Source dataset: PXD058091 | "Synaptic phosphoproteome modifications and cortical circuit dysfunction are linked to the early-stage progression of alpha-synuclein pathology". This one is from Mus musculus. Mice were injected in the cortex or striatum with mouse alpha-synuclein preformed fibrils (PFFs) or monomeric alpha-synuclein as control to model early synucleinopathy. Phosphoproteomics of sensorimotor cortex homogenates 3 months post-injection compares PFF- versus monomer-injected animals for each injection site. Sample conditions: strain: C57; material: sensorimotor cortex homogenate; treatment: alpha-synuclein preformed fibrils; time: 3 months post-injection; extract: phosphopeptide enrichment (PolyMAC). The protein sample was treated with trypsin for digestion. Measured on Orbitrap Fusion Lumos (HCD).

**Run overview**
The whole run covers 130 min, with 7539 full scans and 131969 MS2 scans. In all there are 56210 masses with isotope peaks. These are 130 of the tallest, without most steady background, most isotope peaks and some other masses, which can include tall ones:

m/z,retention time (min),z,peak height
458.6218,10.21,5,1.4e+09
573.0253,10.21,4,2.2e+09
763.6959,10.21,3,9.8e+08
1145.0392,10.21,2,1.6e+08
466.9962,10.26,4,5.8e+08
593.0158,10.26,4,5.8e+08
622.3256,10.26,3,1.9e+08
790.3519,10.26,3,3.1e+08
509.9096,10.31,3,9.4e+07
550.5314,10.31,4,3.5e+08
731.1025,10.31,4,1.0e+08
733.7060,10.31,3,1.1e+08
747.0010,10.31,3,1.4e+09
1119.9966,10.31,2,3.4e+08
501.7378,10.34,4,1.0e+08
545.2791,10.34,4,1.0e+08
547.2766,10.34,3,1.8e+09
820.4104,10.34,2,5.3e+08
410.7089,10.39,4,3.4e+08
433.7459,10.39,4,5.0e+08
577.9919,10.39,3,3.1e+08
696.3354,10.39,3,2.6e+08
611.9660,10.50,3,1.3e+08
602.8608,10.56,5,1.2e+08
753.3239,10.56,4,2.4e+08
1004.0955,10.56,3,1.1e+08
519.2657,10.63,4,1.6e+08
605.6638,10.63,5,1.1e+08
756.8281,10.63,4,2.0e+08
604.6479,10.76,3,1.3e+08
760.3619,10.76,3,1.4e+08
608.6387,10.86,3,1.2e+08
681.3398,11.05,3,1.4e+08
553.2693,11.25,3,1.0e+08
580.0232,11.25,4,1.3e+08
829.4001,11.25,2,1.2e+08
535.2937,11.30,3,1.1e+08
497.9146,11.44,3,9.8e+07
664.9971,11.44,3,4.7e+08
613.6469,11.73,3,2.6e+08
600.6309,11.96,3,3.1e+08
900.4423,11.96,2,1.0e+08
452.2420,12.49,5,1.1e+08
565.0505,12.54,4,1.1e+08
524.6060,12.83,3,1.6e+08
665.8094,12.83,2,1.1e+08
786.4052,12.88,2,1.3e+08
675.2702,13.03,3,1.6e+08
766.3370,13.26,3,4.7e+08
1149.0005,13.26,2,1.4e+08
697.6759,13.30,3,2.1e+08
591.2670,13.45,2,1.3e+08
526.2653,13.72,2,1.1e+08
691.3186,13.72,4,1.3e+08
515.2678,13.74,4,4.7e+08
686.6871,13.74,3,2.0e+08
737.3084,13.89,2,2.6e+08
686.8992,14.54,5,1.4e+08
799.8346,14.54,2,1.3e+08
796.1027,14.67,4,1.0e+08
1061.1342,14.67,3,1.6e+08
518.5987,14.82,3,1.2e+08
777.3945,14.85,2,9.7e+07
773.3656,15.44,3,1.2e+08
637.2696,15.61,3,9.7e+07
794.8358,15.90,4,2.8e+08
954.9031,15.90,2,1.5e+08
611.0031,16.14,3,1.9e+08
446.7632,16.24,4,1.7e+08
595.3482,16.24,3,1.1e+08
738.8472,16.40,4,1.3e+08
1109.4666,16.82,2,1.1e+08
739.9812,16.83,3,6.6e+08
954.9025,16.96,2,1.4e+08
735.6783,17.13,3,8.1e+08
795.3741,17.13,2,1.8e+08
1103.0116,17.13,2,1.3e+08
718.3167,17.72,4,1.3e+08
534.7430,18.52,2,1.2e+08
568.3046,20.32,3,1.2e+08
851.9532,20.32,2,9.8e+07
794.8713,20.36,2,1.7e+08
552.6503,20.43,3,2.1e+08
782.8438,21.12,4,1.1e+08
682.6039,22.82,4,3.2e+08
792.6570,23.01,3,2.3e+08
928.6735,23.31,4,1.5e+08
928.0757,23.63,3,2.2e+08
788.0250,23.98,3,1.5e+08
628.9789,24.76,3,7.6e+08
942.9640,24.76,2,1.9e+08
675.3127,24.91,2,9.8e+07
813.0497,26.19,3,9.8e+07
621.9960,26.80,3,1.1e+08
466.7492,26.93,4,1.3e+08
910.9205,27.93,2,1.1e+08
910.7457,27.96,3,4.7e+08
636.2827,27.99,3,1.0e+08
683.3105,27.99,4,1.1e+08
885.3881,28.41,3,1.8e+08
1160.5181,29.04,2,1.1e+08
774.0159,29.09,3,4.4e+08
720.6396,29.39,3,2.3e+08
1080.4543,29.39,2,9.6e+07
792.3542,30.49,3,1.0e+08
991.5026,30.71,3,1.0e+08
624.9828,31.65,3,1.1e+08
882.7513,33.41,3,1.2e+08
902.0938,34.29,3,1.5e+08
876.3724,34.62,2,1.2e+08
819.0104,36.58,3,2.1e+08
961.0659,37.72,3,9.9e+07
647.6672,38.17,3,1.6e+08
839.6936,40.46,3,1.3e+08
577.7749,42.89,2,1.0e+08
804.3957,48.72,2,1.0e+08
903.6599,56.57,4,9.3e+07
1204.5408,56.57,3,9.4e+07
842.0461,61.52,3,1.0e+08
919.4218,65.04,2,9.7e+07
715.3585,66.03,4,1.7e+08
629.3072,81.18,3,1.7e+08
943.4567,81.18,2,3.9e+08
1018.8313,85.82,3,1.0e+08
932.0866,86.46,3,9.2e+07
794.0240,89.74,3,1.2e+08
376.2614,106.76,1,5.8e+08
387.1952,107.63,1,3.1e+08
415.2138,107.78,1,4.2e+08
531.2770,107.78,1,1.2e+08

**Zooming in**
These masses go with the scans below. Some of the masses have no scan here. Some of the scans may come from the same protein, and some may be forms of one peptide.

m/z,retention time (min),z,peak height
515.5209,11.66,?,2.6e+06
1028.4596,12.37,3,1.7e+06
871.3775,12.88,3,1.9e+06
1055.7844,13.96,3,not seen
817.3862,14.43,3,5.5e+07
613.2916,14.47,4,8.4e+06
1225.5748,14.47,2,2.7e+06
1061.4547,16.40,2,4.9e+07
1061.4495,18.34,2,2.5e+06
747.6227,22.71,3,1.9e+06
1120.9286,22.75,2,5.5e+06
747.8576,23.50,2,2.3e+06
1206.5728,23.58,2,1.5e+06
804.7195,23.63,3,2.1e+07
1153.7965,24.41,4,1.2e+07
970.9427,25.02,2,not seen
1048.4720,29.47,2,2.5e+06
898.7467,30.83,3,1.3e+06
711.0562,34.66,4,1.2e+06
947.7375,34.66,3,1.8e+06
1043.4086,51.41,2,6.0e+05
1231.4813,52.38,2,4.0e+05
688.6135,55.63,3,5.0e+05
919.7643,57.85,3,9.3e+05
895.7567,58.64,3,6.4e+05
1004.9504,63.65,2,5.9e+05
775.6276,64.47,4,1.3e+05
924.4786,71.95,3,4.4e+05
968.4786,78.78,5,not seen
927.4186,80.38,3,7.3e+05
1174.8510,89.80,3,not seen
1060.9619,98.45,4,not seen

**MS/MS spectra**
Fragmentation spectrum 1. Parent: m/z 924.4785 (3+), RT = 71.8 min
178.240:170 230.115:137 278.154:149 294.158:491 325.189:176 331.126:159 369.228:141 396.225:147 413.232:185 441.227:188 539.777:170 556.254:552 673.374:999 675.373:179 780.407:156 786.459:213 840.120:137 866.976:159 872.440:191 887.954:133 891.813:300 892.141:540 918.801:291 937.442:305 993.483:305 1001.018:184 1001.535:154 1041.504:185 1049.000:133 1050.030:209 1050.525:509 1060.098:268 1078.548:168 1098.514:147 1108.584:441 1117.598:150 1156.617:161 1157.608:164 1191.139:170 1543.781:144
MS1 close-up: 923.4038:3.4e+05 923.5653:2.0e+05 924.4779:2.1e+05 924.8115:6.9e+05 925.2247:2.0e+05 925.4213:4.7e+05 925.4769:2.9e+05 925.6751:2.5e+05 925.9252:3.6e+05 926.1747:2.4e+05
Best match: VGHFDPVTRS(ph)PLTQEQLIPNLAMK
ID confidence: 85%
Other candidates: anything else (15%)
Explained peaks: 278.15 = y2 | 673.37 = y6 | 786.46 = y7 | 1108.58 = y19 2+ | 872.44 = y22 3+ | 294.16 = b3 | 441.23 = b4 | 556.25 = b5 | 993.48 = b17 2+ | 1050.03 = b18 2+ | 1078.55 = b10-H3PO4 | 539.78 = b10-H3PO4 2+ | 887.95 = b16-H3PO4 2+ | 1041.50 = b18-NH3 2+ | 413.23 = a4 | 891.81 = precursor-H3PO4 3+ | 918.80 = precursor-NH3 3+ | 230.12 = int. TQ | 325.19 = int. IPN | 396.23 = int. PNLA | 892.14 = precursor-H3PO4 3+ isotope | 1050.53 = b18 2+ isotope

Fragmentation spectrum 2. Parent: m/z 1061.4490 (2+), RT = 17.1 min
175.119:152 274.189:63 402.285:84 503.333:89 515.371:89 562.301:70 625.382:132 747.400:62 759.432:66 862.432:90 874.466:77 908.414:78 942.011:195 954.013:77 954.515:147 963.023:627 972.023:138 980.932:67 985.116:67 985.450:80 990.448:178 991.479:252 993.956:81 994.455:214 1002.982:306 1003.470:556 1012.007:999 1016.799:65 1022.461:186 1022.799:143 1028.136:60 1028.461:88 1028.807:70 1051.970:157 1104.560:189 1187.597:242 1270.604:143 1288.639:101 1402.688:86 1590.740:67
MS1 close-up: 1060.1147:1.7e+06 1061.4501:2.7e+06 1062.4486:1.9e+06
Best match: GSTESC(cam)NTT(ph)TEDEDLKVR
ID confidence: 80%
Other candidates: GSTESC(cam)NT(ph)TTEDEDLKVR (5%); anything else (15%)
Same sequence; the site is what is uncertain.
Explained peaks (top candidate): 175.12 = y1 | 274.19 = y2 | 402.29 = y3 | 515.37 = y4 | 759.43 = y6 | 874.47 = y7 | 1104.56 = y9 | 1187.60 = y10-H3PO4 | 1288.64 = y11-H3PO4 | 1402.69 = y12-H3PO4

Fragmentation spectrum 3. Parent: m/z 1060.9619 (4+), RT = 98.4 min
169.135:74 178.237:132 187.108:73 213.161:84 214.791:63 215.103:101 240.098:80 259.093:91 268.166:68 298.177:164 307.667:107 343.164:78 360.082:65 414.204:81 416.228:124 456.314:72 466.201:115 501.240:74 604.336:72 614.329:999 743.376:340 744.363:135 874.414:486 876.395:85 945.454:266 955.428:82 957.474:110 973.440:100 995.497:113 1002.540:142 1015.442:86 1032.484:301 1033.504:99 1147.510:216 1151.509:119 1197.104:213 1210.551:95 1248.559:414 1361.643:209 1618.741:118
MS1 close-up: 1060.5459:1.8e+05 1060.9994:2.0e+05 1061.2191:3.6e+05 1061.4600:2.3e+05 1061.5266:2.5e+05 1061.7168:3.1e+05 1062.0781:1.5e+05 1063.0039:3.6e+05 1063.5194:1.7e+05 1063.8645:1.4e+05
Best match: DVAGASW(ox)GNVS(ph)GEEEEEEDGPAVLVEQLTDSAMEPTGPSR
ID confidence: 90%
Explained peaks: 416.23 = y4 | 614.33 = y6 | 307.67 = y6 2+ | 743.38 = y7 | 874.41 = y8 | 945.45 = y9 | 1032.48 = y10 | 1147.51 = y11 | 1248.56 = y12 | 1361.64 = y13 | 1618.74 = y15 | 215.10 = b2 | 343.16 = b4 | 414.20 = b5 | 501.24 = b6 | 973.44 = b10 | 955.43 = b10-H2O | 187.11 = a2 | 213.16 = int. VL | 259.09 = int. EE | 268.17 = int. PAV

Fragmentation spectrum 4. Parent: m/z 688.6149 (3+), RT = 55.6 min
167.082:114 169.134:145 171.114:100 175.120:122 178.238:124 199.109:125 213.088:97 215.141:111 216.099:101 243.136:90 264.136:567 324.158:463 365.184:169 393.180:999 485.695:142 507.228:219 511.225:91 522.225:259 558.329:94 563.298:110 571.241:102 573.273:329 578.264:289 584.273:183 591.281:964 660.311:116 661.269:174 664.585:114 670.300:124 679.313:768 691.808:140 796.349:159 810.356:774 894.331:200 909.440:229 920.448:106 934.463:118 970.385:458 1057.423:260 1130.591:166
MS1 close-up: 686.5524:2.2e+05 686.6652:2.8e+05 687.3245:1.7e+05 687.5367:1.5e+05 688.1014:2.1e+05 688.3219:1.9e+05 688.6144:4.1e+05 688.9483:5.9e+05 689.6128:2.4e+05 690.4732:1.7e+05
Best match: GISQS(ph)EPDLSC(cam)MTANMDK
ID confidence: 55%
Other candidates: GIS(ph)QSEPDLSC(cam)MTANMDK (45%)
Same sequence; the site is what is uncertain.
Explained peaks (top candidate): 393.18 = y3 | 507.23 = y4 | 578.26 = y5 | 679.31 = y6 | 810.36 = y7 | 970.39 = y8 | 485.70 = y8 2+ | 1057.42 = y9 | 171.11 = b2 | 894.33 = b8 | 584.27 = b6-H3PO4 | 796.35 = b8-H3PO4 | 909.44 = b9-H3PO4 | 213.09 = int. PD | 216.10 = int. SQ

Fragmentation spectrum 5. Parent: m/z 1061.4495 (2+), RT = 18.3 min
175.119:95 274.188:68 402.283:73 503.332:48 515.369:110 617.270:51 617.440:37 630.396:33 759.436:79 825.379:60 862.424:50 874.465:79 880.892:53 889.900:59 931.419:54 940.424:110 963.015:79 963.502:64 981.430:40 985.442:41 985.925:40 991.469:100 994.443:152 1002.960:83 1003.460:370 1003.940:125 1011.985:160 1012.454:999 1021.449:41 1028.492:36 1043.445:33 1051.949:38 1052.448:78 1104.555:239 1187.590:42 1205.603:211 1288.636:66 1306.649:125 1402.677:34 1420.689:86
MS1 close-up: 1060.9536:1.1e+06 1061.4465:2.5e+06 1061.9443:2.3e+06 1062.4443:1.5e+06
Best match: GSTES(ph)C(cam)NTTTEDEDLKVR
ID confidence: 90%
Explained peaks: 175.12 = y1 | 274.19 = y2 | 402.28 = y3 | 515.37 = y4 | 630.40 = y5 | 759.44 = y6 | 874.47 = y7 | 1104.56 = y9 | 1205.60 = y10 | 1306.65 = y11 | 1420.69 = y12 | 1187.59 = y10-H2O | 1288.64 = y11-H2O | 1402.68 = y12-H2O | 825.38 = y14-H3PO4 2+ | 889.90 = y15-H3PO4 2+ | 940.42 = y16-H3PO4 2+ | 1012.45 = precursor-H3PO4 2+

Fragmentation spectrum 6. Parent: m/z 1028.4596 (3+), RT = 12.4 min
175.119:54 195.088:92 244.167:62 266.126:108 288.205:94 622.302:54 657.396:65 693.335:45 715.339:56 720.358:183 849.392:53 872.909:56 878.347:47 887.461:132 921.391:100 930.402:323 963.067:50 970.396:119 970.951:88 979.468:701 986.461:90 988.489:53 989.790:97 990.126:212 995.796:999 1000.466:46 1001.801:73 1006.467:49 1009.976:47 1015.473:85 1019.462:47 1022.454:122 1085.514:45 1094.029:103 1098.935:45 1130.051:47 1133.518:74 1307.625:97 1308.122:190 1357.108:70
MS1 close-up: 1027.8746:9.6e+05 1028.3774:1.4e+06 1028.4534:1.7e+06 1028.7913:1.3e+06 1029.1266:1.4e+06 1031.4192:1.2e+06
Best match: S(ph)ASQERSLDEGVSVEGEKEHEPHSSHR
ID confidence: 40%
Other candidates: SAS(ph)QERSLDEGVSVEGEKEHEPHSSHR (25%); SASQERS(ph)LDEGVSVEGEKEHEPHSSHR (20%)
Same sequence; the site is what is uncertain.
Explained peaks (top candidate): 175.12 = y1 | 720.36 = y6 | 849.39 = y7 | 986.46 = y8 | 622.30 = y10 2+ | 715.34 = y12 2+ | 872.91 = y15 2+ | 1015.47 = y18 2+ | 1006.47 = y18-H2O 2+ | 921.39 = b8-H2O | 1000.47 = b19-H3PO4 2+ | 1133.52 = b21-H3PO4 2+ | 995.80 = precursor-H3PO4 3+ | 1022.45 = precursor-H2O 3+

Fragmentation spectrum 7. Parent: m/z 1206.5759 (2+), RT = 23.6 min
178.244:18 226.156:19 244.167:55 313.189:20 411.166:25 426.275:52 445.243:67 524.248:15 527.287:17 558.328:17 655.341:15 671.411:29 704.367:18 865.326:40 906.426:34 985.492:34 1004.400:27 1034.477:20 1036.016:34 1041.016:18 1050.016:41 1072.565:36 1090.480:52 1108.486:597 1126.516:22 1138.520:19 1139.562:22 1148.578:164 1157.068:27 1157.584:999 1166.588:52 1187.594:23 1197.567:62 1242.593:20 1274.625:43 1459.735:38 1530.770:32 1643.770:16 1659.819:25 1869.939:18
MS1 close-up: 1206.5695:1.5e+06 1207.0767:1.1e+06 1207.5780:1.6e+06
Best match: SKES(ph)LQEAGKSDANTDLIGGSPK
ID confidence: 98%
Explained peaks: 244.17 = y2 | 445.24 = y5 | 558.33 = y6 | 671.41 = y7 | 1072.57 = y11 | 1187.59 = y12 | 1274.63 = y13 | 1459.74 = y15 | 1530.77 = y16 | 1659.82 = y17 | 1034.48 = y20 2+ | 1138.52 = b10 | 226.16 = y2-H2O | 313.19 = y3-H2O | 985.49 = y20-H3PO4 2+ | 1050.02 = y21-H3PO4 2+ | 1090.48 = y21-NH3 2+ | 527.29 = b5-H3PO4 | 655.34 = b6-H3PO4 | 865.33 = b7-NH3 | 1242.59 = b12-H3PO4 | 1643.77 = b16-H3PO4 | 1869.94 = b18-H3PO4 | 1036.02 = b21-H3PO4 2+ | 1157.58 = precursor-H3PO4 2+ | 1197.57 = precursor-H2O 2+

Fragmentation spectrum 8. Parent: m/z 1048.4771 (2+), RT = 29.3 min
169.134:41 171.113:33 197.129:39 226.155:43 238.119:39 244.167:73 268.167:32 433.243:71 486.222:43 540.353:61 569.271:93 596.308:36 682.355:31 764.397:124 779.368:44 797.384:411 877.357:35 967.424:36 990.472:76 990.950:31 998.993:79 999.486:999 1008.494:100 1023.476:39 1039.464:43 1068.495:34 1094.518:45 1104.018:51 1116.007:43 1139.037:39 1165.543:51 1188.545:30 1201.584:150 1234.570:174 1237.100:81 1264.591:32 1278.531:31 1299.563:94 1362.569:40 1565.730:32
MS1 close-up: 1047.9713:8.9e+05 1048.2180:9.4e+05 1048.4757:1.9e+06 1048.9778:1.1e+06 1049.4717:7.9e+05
Best match: REPADLDPEAAS(ph)PAYSQAK
ID confidence: 99%
Explained peaks: 433.24 = y4 | 596.31 = y5 | 764.40 = y7 | 1299.56 = y12 | 569.27 = b5 | 682.36 = b6 | 797.38 = b7 | 1023.48 = b9 | 1094.52 = b10 | 1165.54 = b11 | 1201.58 = y12-H3PO4 | 779.37 = b7-H2O | 1234.57 = b12-H3PO4 | 1565.73 = b15-H3PO4 | 999.49 = precursor-H3PO4 2+ | 1039.46 = precursor-H2O 2+

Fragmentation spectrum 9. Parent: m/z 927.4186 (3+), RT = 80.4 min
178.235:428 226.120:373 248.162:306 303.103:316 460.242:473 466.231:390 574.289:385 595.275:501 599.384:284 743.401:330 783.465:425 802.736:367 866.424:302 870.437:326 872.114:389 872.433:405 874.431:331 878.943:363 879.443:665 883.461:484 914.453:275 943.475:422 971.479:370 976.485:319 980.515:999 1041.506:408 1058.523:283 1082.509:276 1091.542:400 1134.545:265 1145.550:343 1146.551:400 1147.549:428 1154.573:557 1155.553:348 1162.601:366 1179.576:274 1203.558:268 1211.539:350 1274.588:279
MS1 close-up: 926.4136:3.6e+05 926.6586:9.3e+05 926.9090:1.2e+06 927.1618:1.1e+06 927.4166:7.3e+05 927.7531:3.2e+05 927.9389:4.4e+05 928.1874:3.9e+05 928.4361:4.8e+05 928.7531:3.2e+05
Best match: (ac)-MELSPRS(ph)PPEM(ox)LESDC(cam)PSPLELK
ID confidence: 45%
Other candidates: (ac)-MELS(ph)PRSPPEM(ox)LESDC(cam)PSPLELK (40%)
Same sequence; the site is what is uncertain.
Explained peaks (top candidate): 599.38 = y5 | 783.47 = y7 | 943.48 = y8 | 1058.52 = y9 | 1145.55 = y10 | 1274.59 = y11 | 303.10 = b2 | 1041.51 = y9-NH3 | 1146.55 = y10 isotope | 1147.55 = y10 2nd isotope

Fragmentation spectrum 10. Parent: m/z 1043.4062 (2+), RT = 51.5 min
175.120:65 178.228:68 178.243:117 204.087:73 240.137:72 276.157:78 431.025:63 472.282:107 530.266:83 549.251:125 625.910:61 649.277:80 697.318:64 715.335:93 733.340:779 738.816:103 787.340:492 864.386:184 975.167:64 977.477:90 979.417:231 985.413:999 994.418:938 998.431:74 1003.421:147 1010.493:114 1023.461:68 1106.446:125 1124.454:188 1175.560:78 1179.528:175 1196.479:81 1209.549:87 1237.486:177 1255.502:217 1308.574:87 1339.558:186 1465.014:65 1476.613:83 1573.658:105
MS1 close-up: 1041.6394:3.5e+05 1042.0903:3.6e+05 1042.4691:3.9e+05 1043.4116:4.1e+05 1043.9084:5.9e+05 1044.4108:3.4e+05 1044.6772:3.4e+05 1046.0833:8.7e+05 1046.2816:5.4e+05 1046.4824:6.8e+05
Best match: (pyro)-QS(ph)SFPHC(cam)SDLMPSGSEEK
ID confidence: 60%
Other candidates: (pyro)-QSS(ph)FPHC(cam)SDLMPSGSEEK (35%)
Same sequence; the site is what is uncertain.
Explained peaks (top candidate): 276.16 = y2 | 549.25 = y5 | 733.34 = y7 | 864.39 = y8 | 977.48 = y9 | 1179.53 = y11 | 1339.56 = y12 | 1476.61 = y13 | 738.82 = y13 2+ | 1573.66 = y14 | 787.34 = y14 2+ | 715.34 = y7-H2O | 649.28 = b6-H3PO4 | 1124.45 = b10-H3PO4 | 1255.50 = b11-H3PO4 | 994.42 = precursor-H3PO4 2+

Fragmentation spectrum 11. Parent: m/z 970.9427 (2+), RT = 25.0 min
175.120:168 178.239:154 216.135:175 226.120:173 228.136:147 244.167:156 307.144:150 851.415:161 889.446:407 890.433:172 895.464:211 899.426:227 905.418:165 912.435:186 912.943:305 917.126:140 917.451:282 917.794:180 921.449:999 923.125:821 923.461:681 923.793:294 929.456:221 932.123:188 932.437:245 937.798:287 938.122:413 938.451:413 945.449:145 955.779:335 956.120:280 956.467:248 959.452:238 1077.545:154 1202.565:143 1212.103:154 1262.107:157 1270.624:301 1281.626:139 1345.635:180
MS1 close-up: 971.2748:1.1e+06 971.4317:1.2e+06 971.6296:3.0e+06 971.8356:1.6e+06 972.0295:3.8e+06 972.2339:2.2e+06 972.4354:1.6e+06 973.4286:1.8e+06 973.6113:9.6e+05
Best match: C(cam)SS(ph)SKARQFMMTLTGR
ID confidence: 25%
Other candidates: AKEVS(ph)PMSAPNM(ox)PSIER picked at isotope +1 (10%); AKEVS(ph)PM(ox)SAPNMPSIER picked at isotope +1 (10%); anything else (55%)
Explained peaks (top candidate): 175.12 = y1 | 956.47 = y8 | 938.45 = y8-H2O

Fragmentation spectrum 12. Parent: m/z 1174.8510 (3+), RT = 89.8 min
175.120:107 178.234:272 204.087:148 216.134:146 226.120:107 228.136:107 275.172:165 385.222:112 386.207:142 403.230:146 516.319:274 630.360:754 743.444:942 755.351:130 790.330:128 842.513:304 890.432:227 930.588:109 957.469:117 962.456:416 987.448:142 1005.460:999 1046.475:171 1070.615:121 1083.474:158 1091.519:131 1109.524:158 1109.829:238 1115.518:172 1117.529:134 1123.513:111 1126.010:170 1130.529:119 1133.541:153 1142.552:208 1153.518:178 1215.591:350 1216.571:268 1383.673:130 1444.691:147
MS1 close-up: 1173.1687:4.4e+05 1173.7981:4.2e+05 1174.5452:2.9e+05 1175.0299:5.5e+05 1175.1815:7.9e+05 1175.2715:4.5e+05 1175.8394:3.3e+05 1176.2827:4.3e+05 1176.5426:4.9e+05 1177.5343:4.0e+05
Best match: KSPDLGEYDPLTQADS(ph)DES(ph)EDDLVLNLQQK
ID confidence: 85%
Other candidates: anything else (15%)
Explained peaks: 275.17 = y2 | 403.23 = y3 | 516.32 = y4 | 630.36 = y5 | 743.44 = y6 | 842.51 = y7 | 1070.62 = y9 | 216.13 = b2 | 890.43 = b8 | 1005.46 = b9 | 1215.59 = b11 | 1444.69 = b13 | 385.22 = y3-H2O | 386.21 = y3-NH3 | 987.45 = b9-H2O | 228.14 = int. LN

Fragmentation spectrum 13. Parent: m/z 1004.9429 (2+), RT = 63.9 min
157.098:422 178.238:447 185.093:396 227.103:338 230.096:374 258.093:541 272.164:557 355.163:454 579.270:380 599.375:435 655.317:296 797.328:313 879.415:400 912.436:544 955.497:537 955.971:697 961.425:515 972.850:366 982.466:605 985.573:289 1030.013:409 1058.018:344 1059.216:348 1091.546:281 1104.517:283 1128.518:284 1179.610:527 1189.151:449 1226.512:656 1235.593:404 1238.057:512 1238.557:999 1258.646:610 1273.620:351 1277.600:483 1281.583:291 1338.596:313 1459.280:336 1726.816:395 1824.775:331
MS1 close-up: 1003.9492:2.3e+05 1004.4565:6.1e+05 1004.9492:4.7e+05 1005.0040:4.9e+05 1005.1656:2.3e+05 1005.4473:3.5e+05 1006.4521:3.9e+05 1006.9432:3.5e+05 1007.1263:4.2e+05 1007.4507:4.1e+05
Best match: SPPEMLES(ph)DC(cam)PSPLELK
ID confidence: 55%
Other candidates: SPPEMLESDC(cam)PS(ph)PLELK (35%)
Same sequence; the site is what is uncertain.
Explained peaks (top candidate): 599.38 = y5 | 1824.78 = y15 | 961.43 = y16 2+ | 185.09 = b2 | 655.32 = b6 | 1726.82 = y15-H3PO4 | 912.44 = y16-H3PO4 2+ | 157.10 = a2

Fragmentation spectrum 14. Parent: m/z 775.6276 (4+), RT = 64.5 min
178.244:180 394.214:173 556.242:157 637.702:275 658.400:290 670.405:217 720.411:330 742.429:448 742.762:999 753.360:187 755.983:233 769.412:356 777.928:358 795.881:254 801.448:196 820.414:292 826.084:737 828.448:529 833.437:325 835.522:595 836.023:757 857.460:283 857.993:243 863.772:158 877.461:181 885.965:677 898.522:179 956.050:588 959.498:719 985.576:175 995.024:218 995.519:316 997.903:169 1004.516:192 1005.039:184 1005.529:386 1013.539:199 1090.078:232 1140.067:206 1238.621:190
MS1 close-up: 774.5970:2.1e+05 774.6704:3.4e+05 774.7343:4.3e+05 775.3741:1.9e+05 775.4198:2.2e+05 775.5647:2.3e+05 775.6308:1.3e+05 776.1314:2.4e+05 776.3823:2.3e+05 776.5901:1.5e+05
Best match: S(ph)LQTLPTDSSAFDTDTFC(cam)PPRPKPLAR picked at isotope +1
ID confidence: 65%
Other candidates: SLQT(ph)LPTDSSAFDTDTFC(cam)PPRPKPLAR picked at isotope +1 (20%); anything else (15%)
Same sequence; the site is what is uncertain.
Explained peaks (top candidate): 720.41 = y12 2+ | 777.93 = y13 2+ | 828.45 = y14 2+ | 885.97 = y15 2+ | 959.50 = y16 2+ | 995.02 = y17 2+ | 1238.62 = y22 2+ | 826.08 = y22 3+ | 863.77 = y23 3+ | 769.41 = y13-NH3 2+ | 877.46 = y15-NH3 2+ | 995.52 = y17 2+ isotope

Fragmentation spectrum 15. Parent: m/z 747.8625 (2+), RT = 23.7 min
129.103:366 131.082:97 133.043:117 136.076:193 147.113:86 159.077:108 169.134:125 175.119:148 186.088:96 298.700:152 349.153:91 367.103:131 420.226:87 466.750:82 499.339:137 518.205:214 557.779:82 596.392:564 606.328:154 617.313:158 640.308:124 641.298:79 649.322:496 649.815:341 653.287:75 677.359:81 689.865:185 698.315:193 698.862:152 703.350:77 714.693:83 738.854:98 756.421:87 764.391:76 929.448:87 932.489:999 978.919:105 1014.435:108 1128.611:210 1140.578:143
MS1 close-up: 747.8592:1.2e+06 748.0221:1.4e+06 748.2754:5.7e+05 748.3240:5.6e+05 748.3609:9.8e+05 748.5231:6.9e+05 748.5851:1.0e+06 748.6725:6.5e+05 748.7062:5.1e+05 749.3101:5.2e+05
Best match: QGT(ph)PVPASGPAAAYK
ID confidence: 90%
Explained peaks: 147.11 = y1 | 677.36 = y7 | 764.39 = y8 | 932.49 = y10 | 466.75 = y10 2+ | 1128.61 = y12 | 186.09 = b2 | 367.10 = b3 | 129.10 = y1-H2O | 606.33 = y13-H3PO4 2+ | 698.86 = precursor-H3PO4 2+ | 738.85 = precursor-H2O 2+ | 136.08 = imm. Y

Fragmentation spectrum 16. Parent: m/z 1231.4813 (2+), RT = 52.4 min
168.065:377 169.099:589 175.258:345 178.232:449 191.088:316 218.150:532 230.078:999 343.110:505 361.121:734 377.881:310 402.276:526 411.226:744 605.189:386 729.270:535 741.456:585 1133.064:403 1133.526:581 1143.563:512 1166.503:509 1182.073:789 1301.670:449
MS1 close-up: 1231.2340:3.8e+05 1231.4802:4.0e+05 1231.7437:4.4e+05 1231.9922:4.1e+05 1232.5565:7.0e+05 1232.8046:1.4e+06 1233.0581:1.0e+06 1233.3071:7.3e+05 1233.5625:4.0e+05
Best match: NDMDEPPPLDYGSGEDDGKS(ph)DK picked at isotope +1
ID confidence: 55%
Other candidates: anything else (45%)
Explained peaks: 729.27 = y6 | 230.08 = b2 | 361.12 = b3 | 605.19 = b5 | 343.11 = b3-H2O

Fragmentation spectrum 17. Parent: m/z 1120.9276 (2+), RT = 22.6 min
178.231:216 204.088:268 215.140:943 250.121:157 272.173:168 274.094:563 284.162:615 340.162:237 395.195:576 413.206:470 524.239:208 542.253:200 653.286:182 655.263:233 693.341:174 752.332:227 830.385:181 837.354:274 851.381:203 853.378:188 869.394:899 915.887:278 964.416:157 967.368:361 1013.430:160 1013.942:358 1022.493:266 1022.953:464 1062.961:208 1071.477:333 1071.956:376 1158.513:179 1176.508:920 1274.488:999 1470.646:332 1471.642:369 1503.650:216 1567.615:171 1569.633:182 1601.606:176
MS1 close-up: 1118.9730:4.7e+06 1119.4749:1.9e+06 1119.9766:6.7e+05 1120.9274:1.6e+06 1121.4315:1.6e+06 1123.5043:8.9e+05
Best match: AAQS(ph)PQQHSSGDPTEEES(ph)PV
ID confidence: 90%
Explained peaks: 215.14 = y2 | 967.37 = y8 | 1274.49 = b12 | 1601.61 = b15 | 284.16 = y3-H3PO4 | 413.21 = y4-H3PO4 | 542.25 = y5-H3PO4 | 869.39 = y8-H3PO4 | 853.38 = y16-H3PO4 2+ | 340.16 = b4-H3PO4 | 693.34 = b7-H3PO4 | 830.39 = b8-H3PO4 | 1176.51 = b12-H3PO4 | 1503.65 = b15-H3PO4 | 752.33 = b15-H3PO4 2+

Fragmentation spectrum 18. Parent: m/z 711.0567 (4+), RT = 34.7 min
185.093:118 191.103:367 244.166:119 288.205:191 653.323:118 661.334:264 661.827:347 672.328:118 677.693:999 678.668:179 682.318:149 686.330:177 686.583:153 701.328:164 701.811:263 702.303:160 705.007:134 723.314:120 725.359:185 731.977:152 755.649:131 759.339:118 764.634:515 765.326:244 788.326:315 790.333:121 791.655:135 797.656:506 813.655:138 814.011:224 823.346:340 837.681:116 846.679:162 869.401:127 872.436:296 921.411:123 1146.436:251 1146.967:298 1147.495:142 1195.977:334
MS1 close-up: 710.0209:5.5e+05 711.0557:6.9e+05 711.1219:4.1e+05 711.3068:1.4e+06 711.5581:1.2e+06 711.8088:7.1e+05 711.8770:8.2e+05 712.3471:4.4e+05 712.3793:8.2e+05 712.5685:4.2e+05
Best match: SPSGGEHAPS(ph)EDSGKDRDSDEAVFLTA
ID confidence: 25%
Other candidates: SPSGGEHAPSEDS(ph)GKDRDSDEAVFLTA (20%); SPSGGEHAPSEDSGKDRDS(ph)DEAVFLTA (15%); anything else (40%)
Same sequence; the site is what is uncertain.
Explained peaks (top candidate): 191.10 = y2 | 185.09 = b2 | 723.31 = b8 | 1146.44 = b22 2+ | 764.63 = b22 3+ | 1195.98 = b23 2+ | 797.66 = b23 3+ | 846.68 = b24 3+ | 725.36 = y13-NH3 2+

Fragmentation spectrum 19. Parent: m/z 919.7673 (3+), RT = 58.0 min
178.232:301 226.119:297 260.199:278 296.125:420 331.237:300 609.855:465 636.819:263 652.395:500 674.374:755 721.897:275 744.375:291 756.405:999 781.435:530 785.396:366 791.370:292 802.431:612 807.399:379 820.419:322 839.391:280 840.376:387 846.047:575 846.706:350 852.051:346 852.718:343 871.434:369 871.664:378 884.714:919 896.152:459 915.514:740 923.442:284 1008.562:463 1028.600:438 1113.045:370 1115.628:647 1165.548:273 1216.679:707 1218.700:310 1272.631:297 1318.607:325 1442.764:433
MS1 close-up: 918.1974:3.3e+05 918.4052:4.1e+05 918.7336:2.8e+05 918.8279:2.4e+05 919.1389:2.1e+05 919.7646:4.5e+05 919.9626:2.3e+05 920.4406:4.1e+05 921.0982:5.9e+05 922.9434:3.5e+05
Best match: ETTS(ph)DPSRTPEEEPLNLEGLVAHR
ID confidence: 20%
Other candidates: ETTSDPSRT(ph)PEEEPLNLEGLVAHR (10%); ET(ph)TSDPSRTPEEEPLNLEGLVAHR (10%); ETT(ph)SDPSRTPEEEPLNLEGLVAHR (10%); anything else (50%)
Same sequence; the site is what is uncertain.
Explained peaks (top candidate): 652.40 = y6 | 781.44 = y7 | 1008.56 = y9 | 1218.70 = y11 | 609.86 = y11 2+ | 674.37 = y12 2+

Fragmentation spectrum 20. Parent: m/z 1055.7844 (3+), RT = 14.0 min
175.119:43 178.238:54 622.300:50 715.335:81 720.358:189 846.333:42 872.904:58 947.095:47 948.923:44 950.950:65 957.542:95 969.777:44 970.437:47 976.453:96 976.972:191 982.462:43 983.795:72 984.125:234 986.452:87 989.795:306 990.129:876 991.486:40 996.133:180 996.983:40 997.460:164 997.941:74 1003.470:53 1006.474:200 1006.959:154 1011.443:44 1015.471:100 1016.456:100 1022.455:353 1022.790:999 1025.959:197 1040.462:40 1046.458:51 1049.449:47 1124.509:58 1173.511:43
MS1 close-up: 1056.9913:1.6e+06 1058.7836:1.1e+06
Best match: S(ph)ASQERS(ph)LDEGVSVEGEKEHEPHSSHR picked at isotope +2
ID confidence: 40%
Other candidates: S(ph)AS(ph)QERSLDEGVSVEGEKEHEPHSSHR picked at isotope +2 (30%); SAS(ph)QERS(ph)LDEGVSVEGEKEHEPHSSHR picked at isotope +2 (20%)
Same sequence; the site is what is uncertain.
Explained peaks (top candidate): 175.12 = y1 | 720.36 = y6 | 986.45 = y8 | 622.30 = y10 2+ | 715.34 = y12 2+ | 872.90 = y15 2+ | 950.95 = y17 2+ | 1015.47 = y18 2+ | 1006.47 = y18-H2O 2+ | 1006.96 = y18-NH3 2+ | 1022.46 = precursor-H3PO4 3+ | 1022.79 = precursor-H3PO4 3+ isotope

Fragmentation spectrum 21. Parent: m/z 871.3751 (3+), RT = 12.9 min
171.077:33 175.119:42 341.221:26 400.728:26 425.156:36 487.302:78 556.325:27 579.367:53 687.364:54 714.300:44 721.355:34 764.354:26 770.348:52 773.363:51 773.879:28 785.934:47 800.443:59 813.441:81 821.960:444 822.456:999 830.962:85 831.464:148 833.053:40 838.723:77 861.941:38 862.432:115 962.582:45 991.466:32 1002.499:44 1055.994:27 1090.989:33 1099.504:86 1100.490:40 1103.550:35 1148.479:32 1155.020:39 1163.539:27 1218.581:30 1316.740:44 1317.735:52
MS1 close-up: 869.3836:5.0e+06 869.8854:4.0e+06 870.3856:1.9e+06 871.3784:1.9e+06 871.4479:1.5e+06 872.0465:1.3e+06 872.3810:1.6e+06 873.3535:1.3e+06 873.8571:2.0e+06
Best match: STQSENQHQGAQDTSDLMS(ph)PSKR
ID confidence: 98%
Explained peaks: 175.12 = y1 | 487.30 = y4 | 1100.49 = y9 | 1148.48 = y20 2+ | 556.33 = y5-H3PO4 | 687.36 = y6-H3PO4 | 800.44 = y7-H3PO4 | 400.73 = y7-H3PO4 2+ | 1002.50 = y9-H3PO4 | 1103.55 = y10-H3PO4 | 1218.58 = y11-H3PO4 | 714.30 = y12-NH3 2+ | 991.47 = y18-H3PO4 2+ | 1055.99 = y19-H3PO4 2+ | 1099.50 = y20-H3PO4 2+ | 1163.54 = y21-H3PO4 2+ | 171.08 = b2-H2O | 838.72 = precursor-H3PO4 3+

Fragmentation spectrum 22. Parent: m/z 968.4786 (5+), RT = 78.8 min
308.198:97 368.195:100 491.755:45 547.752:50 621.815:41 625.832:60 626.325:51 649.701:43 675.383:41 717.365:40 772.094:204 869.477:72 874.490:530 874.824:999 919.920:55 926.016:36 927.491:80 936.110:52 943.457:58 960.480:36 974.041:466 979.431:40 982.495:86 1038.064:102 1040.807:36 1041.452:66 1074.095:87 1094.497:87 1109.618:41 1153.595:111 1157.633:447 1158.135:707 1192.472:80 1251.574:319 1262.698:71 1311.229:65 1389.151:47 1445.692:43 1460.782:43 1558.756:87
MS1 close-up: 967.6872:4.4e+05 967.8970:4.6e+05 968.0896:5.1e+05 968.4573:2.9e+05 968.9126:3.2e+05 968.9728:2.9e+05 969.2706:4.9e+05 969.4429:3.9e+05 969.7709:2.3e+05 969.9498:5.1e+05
Best match: DPYGKPVDIWAC(cam)GVILYILLVGY(ph)PPFWDEDQHKLY(ph)QQIK picked at isotope +1
ID confidence: 55%
Other candidates: anything else (45%)
Explained peaks: 1389.15 = y21 2+ | 1445.69 = y22 2+ | 621.82 = b11 2+ | 1558.76 = b14

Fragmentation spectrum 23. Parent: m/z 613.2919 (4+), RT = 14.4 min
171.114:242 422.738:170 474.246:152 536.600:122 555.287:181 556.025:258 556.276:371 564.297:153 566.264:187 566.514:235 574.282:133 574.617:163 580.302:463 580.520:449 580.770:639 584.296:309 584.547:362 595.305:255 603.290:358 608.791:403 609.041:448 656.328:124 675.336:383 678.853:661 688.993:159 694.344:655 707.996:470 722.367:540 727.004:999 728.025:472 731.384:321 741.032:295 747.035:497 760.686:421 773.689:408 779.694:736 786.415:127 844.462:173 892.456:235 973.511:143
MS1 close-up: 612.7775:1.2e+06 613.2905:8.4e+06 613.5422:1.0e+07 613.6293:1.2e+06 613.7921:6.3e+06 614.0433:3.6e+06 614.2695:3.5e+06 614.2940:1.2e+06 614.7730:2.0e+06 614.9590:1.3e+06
Best match: LGTGGGGS(ph)PDKSPSAQELKEQGNR
ID confidence: 90%
Other candidates: LGT(ph)GGGGSPDKSPSAQELKEQGNR (10%)
Same sequence; the site is what is uncertain.
Explained peaks (top candidate): 474.25 = y4 | 603.29 = y5 | 731.38 = y6 | 844.46 = y7 | 422.74 = y7 2+ | 973.51 = y8 | 678.85 = y12 2+ | 722.37 = y13 2+ | 786.42 = y14 2+ | 892.46 = y16 2+ | 595.31 = y16 3+ | 688.99 = y19 3+ | 708.00 = y20 3+ | 727.00 = y21 3+ | 760.69 = y22 3+ | 779.69 = y23 3+ | 171.11 = b2 | 608.79 = precursor-H2O 4+ | 609.04 = precursor-NH3 4+

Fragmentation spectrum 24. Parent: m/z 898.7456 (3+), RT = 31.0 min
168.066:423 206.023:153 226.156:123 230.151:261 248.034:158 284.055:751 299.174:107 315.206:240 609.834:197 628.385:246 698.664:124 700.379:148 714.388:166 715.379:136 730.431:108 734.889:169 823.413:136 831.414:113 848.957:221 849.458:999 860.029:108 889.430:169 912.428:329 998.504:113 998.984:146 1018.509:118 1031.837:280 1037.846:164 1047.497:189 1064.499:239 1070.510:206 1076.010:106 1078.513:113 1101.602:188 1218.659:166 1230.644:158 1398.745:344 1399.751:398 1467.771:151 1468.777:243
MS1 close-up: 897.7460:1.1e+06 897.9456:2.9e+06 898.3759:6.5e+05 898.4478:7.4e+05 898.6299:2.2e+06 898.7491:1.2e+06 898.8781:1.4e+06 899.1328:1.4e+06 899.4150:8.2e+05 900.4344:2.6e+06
Best match: ELQGDGPPSS(ph)PTNDPTVKYETQPR picked at isotope +1
ID confidence: 40%
Other candidates: ELQGDGPPS(ph)SPTNDPTVKYETQPR picked at isotope +1 (15%); anything else (45%)
Same sequence; the site is what is uncertain.
Explained peaks (top candidate): 1218.66 = y10 | 609.83 = y10 2+ | 823.41 = y14 2+ | 998.98 = y17 2+ | 1047.50 = y18 2+ | 1076.01 = y19 2+ | 715.38 = y12-H2O 2+ | 998.50 = y18-H3PO4 2+

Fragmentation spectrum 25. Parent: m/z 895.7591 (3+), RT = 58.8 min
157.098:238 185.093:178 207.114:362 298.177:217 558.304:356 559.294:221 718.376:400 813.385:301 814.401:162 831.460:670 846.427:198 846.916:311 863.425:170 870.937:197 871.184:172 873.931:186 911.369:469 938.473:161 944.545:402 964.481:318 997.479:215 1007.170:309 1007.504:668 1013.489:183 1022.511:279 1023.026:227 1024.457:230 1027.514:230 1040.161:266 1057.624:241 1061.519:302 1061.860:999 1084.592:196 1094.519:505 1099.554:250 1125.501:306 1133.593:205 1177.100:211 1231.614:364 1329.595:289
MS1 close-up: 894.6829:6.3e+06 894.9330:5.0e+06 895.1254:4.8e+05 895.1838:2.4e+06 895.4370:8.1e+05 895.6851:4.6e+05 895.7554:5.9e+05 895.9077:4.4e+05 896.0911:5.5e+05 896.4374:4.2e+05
Best match: SFPSRS(ph)PSQGDEDSALILTQDNLK
ID confidence: 45%
Other candidates: S(ph)FPSRSPSQGDEDSALILTQDNLK (15%); SFPS(ph)RSPSQGDEDSALILTQDNLK (15%); SFPSRSPS(ph)QGDEDSALILTQDNLK (10%); anything else (15%)
Same sequence; the site is what is uncertain.
Explained peaks (top candidate): 718.38 = y6 | 831.46 = y7 | 944.55 = y8 | 1057.62 = y9 | 1125.50 = y20-NH3 2+ | 1177.10 = y22-H3PO4 2+ | 1013.49 = b10-H3PO4 | 207.11 = a2

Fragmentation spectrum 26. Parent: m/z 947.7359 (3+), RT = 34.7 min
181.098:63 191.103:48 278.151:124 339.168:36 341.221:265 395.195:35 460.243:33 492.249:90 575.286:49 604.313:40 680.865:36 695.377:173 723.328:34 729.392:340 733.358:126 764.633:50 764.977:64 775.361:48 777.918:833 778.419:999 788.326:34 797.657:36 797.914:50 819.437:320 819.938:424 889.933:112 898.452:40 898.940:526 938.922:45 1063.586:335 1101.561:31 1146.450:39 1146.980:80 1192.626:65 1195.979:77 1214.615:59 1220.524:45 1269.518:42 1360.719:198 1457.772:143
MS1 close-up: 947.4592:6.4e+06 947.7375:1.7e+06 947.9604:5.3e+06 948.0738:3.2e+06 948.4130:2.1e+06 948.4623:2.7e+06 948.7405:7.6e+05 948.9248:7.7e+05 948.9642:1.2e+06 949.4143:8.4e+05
Best match: S(ph)PSGGEHAPSEDSGKDRDSDEAVFLTA
ID confidence: 40%
Other candidates: SPSGGEHAPSEDSGKDRDS(ph)DEAVFLTA (5%); SPSGGEHAPS(ph)EDSGKDRDSDEAVFLTA (5%); anything else (50%)
Same sequence; the site is what is uncertain.
Explained peaks (top candidate): 191.10 = y2 | 1146.45 = b22 2+ | 1195.98 = b23 2+ | 1269.52 = b24 2+ | 1146.98 = b23-H3PO4 2+ | 1220.52 = b24-H3PO4 2+

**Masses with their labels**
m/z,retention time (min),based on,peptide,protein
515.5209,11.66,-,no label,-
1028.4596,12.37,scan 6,S(ph)ASQERSLDEGVSVEGEKEHEPHSSHR (site uncertain),Cacna1e
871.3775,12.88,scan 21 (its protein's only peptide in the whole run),STQSENQHQGAQDTSDLMS(ph)PSKR,Ints10 (rests on one peptide)
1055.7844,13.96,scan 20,S(ph)ASQERS(ph)LDEGVSVEGEKEHEPHSSHR picked at isotope +2 (site uncertain),Cacna1e
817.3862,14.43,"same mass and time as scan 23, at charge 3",LGTGGGGS(ph)PDKSPSAQELKEQGNR (site uncertain),Stub1
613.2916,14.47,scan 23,LGTGGGGS(ph)PDKSPSAQELKEQGNR (site uncertain),Stub1
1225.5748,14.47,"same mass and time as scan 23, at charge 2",LGTGGGGS(ph)PDKSPSAQELKEQGNR (site uncertain),Stub1
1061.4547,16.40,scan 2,GSTESC(cam)NTT(ph)TEDEDLKVR (site uncertain),Camk2g
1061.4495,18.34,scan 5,GSTES(ph)C(cam)NTTTEDEDLKVR,Camk2g
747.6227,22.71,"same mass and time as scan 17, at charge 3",AAQS(ph)PQQHSSGDPTEEES(ph)PV,Slc16a1
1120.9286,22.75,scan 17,AAQS(ph)PQQHSSGDPTEEES(ph)PV,Slc16a1
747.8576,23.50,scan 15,QGT(ph)PVPASGPAAAYK,Cacna1e
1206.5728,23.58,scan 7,SKES(ph)LQEAGKSDANTDLIGGSPK,Slc16a1
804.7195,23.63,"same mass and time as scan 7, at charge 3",SKES(ph)LQEAGKSDANTDLIGGSPK,Slc16a1
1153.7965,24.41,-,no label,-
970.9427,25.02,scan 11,C(cam)SS(ph)SKARQFMMTLTGR (only a guess),-
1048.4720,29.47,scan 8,REPADLDPEAAS(ph)PAYSQAK,Myo18a
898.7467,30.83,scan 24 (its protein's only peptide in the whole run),ELQGDGPPSS(ph)PTNDPTVKYETQPR picked at isotope +1 (only a guess),"Chd3, if the peptide is right (rests on one peptide)"
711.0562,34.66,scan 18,SPSGGEHAPS(ph)EDSGKDRDSDEAVFLTA (only a guess),"Mtmr7, if the peptide is right"
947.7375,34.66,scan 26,S(ph)PSGGEHAPSEDSGKDRDSDEAVFLTA (only a guess),"Mtmr7, if the peptide is right"
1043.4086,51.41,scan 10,(pyro)-QS(ph)SFPHC(cam)SDLMPSGSEEK (site uncertain),Kcna4
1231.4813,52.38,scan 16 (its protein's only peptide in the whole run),NDMDEPPPLDYGSGEDDGKS(ph)DK picked at isotope +1 (uncertain),"Chd3, if the peptide is right (rests on one peptide)"
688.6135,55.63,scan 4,GISQS(ph)EPDLSC(cam)MTANMDK (site uncertain),Cacna1e
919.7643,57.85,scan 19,ETTS(ph)DPSRTPEEEPLNLEGLVAHR (only a guess),"Tns1, if the peptide is right"
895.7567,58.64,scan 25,SFPSRS(ph)PSQGDEDSALILTQDNLK (site uncertain),Mtmr7
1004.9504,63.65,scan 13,SPPEMLES(ph)DC(cam)PSPLELK (site uncertain),Pde1b
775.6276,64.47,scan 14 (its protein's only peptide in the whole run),S(ph)LQTLPTDSSAFDTDTFC(cam)PPRPKPLAR picked at isotope +1 (site uncertain),Mief1 (rests on one peptide)
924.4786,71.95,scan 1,VGHFDPVTRS(ph)PLTQEQLIPNLAMK,Stub1
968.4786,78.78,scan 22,DPYGKPVDIWAC(cam)GVILYILLVGY(ph)PPFWDEDQHKLY(ph)QQIK picked at isotope +1 (uncertain),"Camk2g, if the peptide is right"
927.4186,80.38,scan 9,(ac)-MELSPRS(ph)PPEM(ox)LESDC(cam)PSPLELK (site uncertain),Pde1b
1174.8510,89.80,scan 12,KSPDLGEYDPLTQADS(ph)DES(ph)EDDLVLNLQQK,Fam234b
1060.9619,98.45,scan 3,DVAGASW(ox)GNVS(ph)GEEEEEEDGPAVLVEQLTDSAMEPTGPSR,Gnl1

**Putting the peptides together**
- Scans 1 and 23: 2 peptides of E3 ubiquitin-protein ligase CHIP (Stub1, Q9WUD1). These scans cover residues 13-36 and 265-288 of its 304 residues.
- Scans 4, 6, 15 and 20: 3 peptides of Voltage-dependent R-type calcium channel subunit alpha-1E (Cacna1e, Q61290). These scans cover residues 27-41, 942-968 and 1047-1064 of its 2272 residues.
- Scans 7 and 17: 2 peptides of Monocarboxylate transporter 1 (Slc16a1, P53986). These scans cover residues 210-232 and 474-493 of its 493 residues.
- Scans 9 and 13: 2 peptides of Dual specificity calcium/calmodulin-dependent 3',5'-cyclic nucleotide phosphodiesterase 1B (Pde1b, Q01065). These scans cover residues 1-23 of its 535 residues.